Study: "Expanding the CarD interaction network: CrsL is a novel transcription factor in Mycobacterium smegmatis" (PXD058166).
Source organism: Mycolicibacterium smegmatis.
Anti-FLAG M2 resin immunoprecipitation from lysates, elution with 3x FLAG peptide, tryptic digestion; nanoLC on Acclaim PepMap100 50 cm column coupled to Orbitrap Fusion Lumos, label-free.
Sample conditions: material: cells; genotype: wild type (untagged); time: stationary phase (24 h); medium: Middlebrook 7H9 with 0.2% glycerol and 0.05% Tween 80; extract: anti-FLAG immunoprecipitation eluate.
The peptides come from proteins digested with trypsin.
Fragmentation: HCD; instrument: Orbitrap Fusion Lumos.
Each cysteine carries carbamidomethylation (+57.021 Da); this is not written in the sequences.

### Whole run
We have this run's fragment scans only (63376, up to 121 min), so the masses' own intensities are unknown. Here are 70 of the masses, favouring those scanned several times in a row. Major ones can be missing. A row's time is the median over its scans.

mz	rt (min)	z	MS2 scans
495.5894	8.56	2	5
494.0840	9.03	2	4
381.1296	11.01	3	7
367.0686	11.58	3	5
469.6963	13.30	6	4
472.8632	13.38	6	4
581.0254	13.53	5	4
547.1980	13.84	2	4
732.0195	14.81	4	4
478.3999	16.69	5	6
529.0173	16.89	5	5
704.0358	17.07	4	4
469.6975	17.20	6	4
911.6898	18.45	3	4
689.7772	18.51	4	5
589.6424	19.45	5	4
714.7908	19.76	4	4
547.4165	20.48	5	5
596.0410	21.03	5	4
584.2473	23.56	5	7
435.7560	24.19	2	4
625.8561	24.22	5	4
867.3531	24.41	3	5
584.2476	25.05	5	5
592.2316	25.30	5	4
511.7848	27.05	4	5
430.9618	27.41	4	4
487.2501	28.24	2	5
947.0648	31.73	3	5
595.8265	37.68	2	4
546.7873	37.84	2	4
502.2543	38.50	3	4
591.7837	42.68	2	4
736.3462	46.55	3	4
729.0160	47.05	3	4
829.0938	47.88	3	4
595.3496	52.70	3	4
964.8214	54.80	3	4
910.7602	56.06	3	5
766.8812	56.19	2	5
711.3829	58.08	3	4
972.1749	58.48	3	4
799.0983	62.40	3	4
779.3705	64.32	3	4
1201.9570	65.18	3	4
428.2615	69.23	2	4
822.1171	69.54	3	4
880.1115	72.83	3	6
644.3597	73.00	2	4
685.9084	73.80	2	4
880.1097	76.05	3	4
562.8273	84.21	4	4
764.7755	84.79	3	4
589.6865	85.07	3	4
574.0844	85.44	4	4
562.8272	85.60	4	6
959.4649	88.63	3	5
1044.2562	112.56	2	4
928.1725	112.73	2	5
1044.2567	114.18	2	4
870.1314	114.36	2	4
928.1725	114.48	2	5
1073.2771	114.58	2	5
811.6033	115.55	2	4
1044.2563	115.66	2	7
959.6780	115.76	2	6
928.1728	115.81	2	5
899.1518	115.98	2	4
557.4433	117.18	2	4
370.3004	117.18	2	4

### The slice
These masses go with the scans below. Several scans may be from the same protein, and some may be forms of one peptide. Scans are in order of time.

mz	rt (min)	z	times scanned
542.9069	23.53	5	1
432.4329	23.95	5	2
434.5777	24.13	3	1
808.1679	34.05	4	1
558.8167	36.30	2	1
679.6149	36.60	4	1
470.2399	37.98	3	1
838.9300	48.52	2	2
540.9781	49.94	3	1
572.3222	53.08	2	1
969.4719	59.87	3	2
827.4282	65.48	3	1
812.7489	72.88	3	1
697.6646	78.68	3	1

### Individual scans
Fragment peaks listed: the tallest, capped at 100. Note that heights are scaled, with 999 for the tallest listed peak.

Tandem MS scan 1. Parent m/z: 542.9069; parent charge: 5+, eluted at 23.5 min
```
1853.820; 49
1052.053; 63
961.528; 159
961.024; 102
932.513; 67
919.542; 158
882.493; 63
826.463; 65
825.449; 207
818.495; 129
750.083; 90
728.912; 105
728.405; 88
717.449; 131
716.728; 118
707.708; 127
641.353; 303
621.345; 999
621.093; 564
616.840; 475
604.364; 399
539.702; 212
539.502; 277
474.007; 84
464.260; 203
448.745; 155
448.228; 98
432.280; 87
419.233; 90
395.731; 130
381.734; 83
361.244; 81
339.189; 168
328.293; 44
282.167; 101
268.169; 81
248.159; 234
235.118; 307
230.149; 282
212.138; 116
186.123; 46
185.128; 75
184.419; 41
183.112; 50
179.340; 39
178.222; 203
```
Fragment ions: 604.364: y6, 235.118: internal-PH, 230.149: b2, 539.502: precursor-17^5+, 248.159: y2, 539.702: precursor-17^5+ isotope, 825.449: y16^2+, 464.260: b4, 339.189: b6^2+, 961.528: y19^2+ isotope, 919.542: y9, 717.449: y7, 395.731: b7^2+, 818.495: y8, 716.728: y21^3+, 212.138: b2-18, 728.912: y14^2+ isotope, 961.024: y19^2+, 282.167: b5^2+, 448.228: internal-PHVN, 419.233: b12^3+, 728.405: y14^2+, 432.280: y4, 361.244: y3, 185.128: internal-AI, 932.513: y18^2+, 186.123: internal-GK
Hits: {"TKPHVNIGTIGHVDHGKTTLTAAITK": "99%"}
Protein: Elongation factor Tu (tuf, A0QS98)

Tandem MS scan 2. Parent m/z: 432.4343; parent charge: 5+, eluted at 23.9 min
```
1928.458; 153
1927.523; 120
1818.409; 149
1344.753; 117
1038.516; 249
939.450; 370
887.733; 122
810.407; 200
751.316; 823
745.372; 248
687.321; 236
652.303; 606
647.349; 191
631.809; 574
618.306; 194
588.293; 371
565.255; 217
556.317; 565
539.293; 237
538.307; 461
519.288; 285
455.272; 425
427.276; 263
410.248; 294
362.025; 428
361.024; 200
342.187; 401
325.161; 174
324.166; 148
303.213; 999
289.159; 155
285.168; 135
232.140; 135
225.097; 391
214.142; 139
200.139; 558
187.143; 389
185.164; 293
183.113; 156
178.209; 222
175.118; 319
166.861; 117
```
Fragment ions: 303.213: y2, 631.809: y10^2+, 556.317: b5, 538.307: b5-18, 455.272: b4, 342.187: b3, 225.097: internal-SH, 588.293: y9^2+, 939.450: y7, 175.118: y1, 519.288: y4, 427.276: a4, 1038.516: y8, 745.372: y12^2+, 539.293: b5-17, 810.407: y6, 647.349: y5, 325.161: b3-17, 324.166: internal-SHV, 285.168: b2
Hits: {"QRGITINISHVEYQTDKR": "99%"}
Protein: Elongation factor Tu (tuf, A0QS98)

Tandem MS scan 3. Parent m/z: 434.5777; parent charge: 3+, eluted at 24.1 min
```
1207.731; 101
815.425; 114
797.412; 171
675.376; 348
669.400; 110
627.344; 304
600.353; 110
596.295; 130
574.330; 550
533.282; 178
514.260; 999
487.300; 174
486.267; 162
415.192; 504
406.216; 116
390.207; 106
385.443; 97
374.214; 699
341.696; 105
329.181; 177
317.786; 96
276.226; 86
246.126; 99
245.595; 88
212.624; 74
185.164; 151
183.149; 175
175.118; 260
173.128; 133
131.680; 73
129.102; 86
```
Fragment ions: 514.260: b4, 374.214: y3, 574.330: y5, 415.192: b3, 675.376: y6, 627.344: b5, 175.118: y1, 487.300: y4, 797.412: b7-18, 486.267: a4, 815.425: b7
Hits: {"REEVLTSLAQR": "99%"}
Protein: NADP-dependent 3-hydroxy acid dehydrogenase YdfG (MSMEI_4605, I7GCS8)

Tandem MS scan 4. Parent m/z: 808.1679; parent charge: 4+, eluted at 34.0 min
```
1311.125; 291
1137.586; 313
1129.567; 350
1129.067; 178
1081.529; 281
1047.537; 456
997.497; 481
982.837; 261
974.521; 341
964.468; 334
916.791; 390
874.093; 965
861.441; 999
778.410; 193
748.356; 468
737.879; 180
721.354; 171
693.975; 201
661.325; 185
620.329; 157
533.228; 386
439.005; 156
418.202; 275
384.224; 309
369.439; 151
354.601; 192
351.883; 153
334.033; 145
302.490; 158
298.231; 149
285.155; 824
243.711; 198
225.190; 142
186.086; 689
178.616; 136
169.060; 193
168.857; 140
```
Fragment ions: 861.441: y8, 285.155: b3, 186.086: b2, 997.497: b19^2+, 748.356: y7, 533.228: y5, 974.521: y9, 964.468: y17^2+, 1137.586: y10, 384.224: b4, 1081.529: y19^2+, 418.202: y4, 169.060: b2-17, 661.325: y6, 721.354: y19^3+
Hits: {"GQVVVKPGTTTPHTEFEGQVYILSKDEGGR": "90%"}
Protein: Elongation factor Tu (tuf, A0QS98)

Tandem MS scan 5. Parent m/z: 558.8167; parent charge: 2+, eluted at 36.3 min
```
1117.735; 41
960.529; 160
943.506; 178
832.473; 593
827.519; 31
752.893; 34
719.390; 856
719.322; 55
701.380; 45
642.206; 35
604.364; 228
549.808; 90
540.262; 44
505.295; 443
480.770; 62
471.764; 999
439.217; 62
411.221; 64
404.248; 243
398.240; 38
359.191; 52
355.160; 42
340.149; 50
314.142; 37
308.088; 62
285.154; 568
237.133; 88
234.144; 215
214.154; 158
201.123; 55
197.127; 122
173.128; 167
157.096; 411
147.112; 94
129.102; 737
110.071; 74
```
Fragment ions: 471.764: y9-18^2+, 719.390: y7, 129.102: a2, 832.473: y8, 285.154: b3, 505.295: y5, 157.096: b2, 404.248: y4, 604.364: y6, 234.144: y2, 943.506: y9-17, 173.128: internal-VT-28, 960.529: y9, 147.112: y1, 549.808: precursor-18^2+, 480.770: y9^2+, 201.123: internal-VT, 359.191: internal-TGLS, 701.380: y7-18, 398.240: b4
Hits: {"GVQIDVTGLSK": "99%"}
Protein: ABC transporter, ATP-binding protein (MSMEG_1366, A0QS64)

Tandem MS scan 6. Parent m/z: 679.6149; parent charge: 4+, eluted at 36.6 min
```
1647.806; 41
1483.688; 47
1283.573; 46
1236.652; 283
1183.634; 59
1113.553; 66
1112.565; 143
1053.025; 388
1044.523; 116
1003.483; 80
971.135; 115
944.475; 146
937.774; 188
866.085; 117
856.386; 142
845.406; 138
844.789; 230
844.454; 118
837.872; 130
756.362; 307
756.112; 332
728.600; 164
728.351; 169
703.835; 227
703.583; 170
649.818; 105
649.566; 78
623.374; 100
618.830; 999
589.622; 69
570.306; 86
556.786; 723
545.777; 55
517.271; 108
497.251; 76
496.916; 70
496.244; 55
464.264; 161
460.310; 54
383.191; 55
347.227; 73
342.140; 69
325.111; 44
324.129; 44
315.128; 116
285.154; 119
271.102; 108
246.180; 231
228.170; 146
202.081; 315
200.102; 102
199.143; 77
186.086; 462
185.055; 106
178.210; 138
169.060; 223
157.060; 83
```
Against scan 4, this peptide measures about 514.21 Da lighter. The peaks in common include scan 4's b2 and b3. Shifted by that mass: that scan's y8 to 347.227 (y3 here), y9 to 460.310 (y4 here), y10 to 623.374 (y5 here).
Fragment ions: 186.086: b2, 1053.025: y19^2+, 169.060: b2-17, 285.154: b3, 623.374: y5, 347.227: y3, 1183.634: y10, 460.310: y4
Hits: {"GQVVVKPGTTTPHTEFEGQVYILSK": "90%"}
Protein: Elongation factor Tu (tuf, A0QS98)

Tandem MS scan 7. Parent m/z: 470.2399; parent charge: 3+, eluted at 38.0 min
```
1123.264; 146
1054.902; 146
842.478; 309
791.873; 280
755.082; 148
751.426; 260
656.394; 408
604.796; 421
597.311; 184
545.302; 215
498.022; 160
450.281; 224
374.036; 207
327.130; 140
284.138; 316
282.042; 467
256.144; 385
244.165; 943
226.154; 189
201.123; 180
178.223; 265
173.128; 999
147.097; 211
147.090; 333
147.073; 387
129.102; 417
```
Fragment ions: 173.128: a2, 604.796: y10^2+, 129.102: y1-18, 751.426: y6, 450.281: y3, 201.123: b2, 327.130: internal-PDN
Hits: {"TVPDNMGMLFRK": "65%", "another sequence or form": "35%"}
Protein: ABC transporter, ATP-binding protein (MSMEG_1366, A0QS64), if the peptide is right

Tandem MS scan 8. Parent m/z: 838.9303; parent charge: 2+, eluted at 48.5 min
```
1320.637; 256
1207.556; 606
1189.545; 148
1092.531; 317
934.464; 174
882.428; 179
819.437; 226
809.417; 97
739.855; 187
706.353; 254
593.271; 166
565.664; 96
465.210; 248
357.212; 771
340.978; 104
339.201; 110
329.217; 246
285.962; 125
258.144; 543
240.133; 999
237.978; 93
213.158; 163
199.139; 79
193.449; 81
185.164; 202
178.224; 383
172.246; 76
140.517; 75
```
Fragment ions: 240.133: b3-18, 357.212: b4, 1207.556: y11, 258.144: b3, 1092.531: y10, 1320.637: y12, 706.353: y6, 465.210: y4, 329.217: a4, 819.437: y7, 185.164: internal-IV-28, 934.464: y8, 593.271: y5, 213.158: internal-IV, 1189.545: y11-18, 339.201: b4-18
Hits: {"GSIVIDGTDILQCSAK": "99%"}
Protein: ABC transporter, ATP-binding protein (MSMEG_1366, A0QS64)

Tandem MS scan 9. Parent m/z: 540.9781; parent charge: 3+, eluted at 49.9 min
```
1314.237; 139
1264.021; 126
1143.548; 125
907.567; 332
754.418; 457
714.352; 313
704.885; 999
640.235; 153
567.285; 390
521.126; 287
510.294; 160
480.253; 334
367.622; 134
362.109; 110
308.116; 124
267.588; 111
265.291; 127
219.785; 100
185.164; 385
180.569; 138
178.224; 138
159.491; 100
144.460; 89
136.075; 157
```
Fragment ions: 704.885: y13^2+, 754.418: y14^2+, 567.285: y5, 185.164: a2, 480.253: y4, 907.567: b9, 714.352: y6
Hits: {"IVTRPLGGLFSFGTR": "90%"}
Protein: ER-bound oxygenase mpaB/mpaB'/Rubber oxygenase catalytic domain-containing protein (MSMEI_6539, I7FNW0)

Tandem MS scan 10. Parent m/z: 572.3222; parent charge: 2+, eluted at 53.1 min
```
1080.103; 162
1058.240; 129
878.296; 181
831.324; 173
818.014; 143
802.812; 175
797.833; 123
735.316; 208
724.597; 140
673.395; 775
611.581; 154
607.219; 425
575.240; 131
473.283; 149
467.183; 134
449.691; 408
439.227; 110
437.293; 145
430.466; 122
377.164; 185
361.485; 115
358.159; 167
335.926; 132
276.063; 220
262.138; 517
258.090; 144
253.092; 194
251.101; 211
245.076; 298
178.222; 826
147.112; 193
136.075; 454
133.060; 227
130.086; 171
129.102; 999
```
Fragment ions: 673.395: y6, 245.076: b2, 358.159: b3, 473.283: y4
Hits: {"EDLISLANLR": "60%", "another sequence or form": "40%"}
Protein: ER-bound oxygenase mpaB/mpaB'/Rubber oxygenase catalytic domain-containing protein (MSMEI_6539, I7FNW0), if the peptide is right

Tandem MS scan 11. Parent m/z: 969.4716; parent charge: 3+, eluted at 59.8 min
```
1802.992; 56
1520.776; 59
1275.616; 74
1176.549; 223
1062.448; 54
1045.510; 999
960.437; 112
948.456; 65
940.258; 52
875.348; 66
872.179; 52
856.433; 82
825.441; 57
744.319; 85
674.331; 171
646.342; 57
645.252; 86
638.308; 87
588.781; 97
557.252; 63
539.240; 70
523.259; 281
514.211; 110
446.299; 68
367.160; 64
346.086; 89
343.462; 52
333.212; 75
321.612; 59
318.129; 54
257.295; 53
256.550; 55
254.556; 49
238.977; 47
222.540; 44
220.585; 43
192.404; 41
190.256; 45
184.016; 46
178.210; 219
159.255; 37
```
Fragment ions: 1045.510: y10, 523.259: y10^2+, 1176.549: y11, 674.331: b7, 960.437: y18^2+, 514.211: internal-PEGTE, 588.781: y11^2+, 638.308: y12^2+, 645.252: internal-PEGTEM, 856.433: b9-18, 333.212: y3, 1275.616: y12, 446.299: y4, 948.456: y9, 557.252: b6-18, 318.129: b3
Hits: {"TTDVTGVVTLPEGTEMVMPGDNTDISVK": "90%"}
Protein: Elongation factor Tu (tuf, A0QS98)

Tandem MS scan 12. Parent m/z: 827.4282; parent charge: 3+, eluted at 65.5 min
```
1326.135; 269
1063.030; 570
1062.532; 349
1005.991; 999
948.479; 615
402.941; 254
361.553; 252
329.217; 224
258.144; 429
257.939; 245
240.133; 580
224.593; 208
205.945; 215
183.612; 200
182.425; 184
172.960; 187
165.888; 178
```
Fragment ions: 1005.991: y17^2+, 948.479: y16^2+, 240.133: b3-18, 1063.030: y18^2+ isotope, 258.144: b3, 1062.532: y18^2+
Hits: {"GSIVIDGTDILQCSAKELYEIR": "60%", "another sequence or form": "40%"}
Protein: ABC transporter, ATP-binding protein (MSMEG_1366, A0QS64), if the peptide is right

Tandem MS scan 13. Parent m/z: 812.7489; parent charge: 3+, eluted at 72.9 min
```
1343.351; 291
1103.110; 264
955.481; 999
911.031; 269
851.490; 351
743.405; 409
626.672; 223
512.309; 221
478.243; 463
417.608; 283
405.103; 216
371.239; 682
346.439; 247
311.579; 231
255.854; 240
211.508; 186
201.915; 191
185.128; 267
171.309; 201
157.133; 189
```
Fragment ions: 955.481: y9, 371.239: y3, 478.243: y9^2+, 743.405: y7, 851.490: b8, 185.128: b2, 512.309: b5, 157.133: a2
Hits: {"ALVLDPEIILCDEPDSGLDPVR": "90%"}
Protein: ABC transporter, ATP-binding protein (MSMEG_1366, A0QS64)

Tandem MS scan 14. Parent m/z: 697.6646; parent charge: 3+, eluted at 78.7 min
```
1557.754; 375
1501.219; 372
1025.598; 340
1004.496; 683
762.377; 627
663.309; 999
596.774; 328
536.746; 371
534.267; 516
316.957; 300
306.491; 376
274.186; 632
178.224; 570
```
Fragment ions: 663.309: y5, 1004.496: y8, 274.186: y2, 762.377: y6, 534.267: y4
Hits: {"SDAVDDEELIELVEMEVR": "90%"}
Protein: Elongation factor Tu (tuf, A0QS98)

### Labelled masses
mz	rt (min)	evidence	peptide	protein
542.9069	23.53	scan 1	TKPHVNIGTIGHVDHGKTTLTAAITK	tuf
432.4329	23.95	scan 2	QRGITINISHVEYQTDKR	tuf
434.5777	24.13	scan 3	REEVLTSLAQR	NADP-dependent 3-hydroxy acid dehydrogenase YdfG (I7GCS8)
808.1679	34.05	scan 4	GQVVVKPGTTTPHTEFEGQVYILSKDEGGR	tuf
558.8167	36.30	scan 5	GVQIDVTGLSK	ABC transporter, ATP-binding protein (A0QS64)
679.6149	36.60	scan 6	GQVVVKPGTTTPHTEFEGQVYILSK	tuf
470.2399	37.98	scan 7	TVPDNMGMLFRK (uncertain)	ABC transporter, ATP-binding protein (A0QS64), if the peptide is right
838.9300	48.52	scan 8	GSIVIDGTDILQCSAK	ABC transporter, ATP-binding protein (A0QS64)
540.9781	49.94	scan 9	IVTRPLGGLFSFGTR	ER-bound oxygenase mpaB/mpaB'/Rubber oxygenase catalytic domain-containing protein (I7FNW0)
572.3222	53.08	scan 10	EDLISLANLR (uncertain)	ER-bound oxygenase mpaB/mpaB'/Rubber oxygenase catalytic domain-containing protein (I7FNW0), if the peptide is right
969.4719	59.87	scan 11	TTDVTGVVTLPEGTEMVMPGDNTDISVK	tuf
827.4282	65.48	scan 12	GSIVIDGTDILQCSAKELYEIR (uncertain)	ABC transporter, ATP-binding protein (A0QS64), if the peptide is right
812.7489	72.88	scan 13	ALVLDPEIILCDEPDSGLDPVR	ABC transporter, ATP-binding protein (A0QS64)
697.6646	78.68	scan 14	SDAVDDEELIELVEMEVR	tuf

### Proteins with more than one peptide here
- Scans 1, 2, 4, 6, 11 and 14: 6 peptides of Elongation factor Tu (tuf, A0QS98). These scans cover residues 9-34, 60-77, 140-157, 292-321 and 337-364 of its 396 residues.
- Scans 5, 8 and 13: 3 peptides of ABC transporter, ATP-binding protein (MSMEG_1366, A0QS64). These scans cover residues 2-12, 59-74 and 154-175 of its 360 residues. Scans 7 and 12 may belong here too.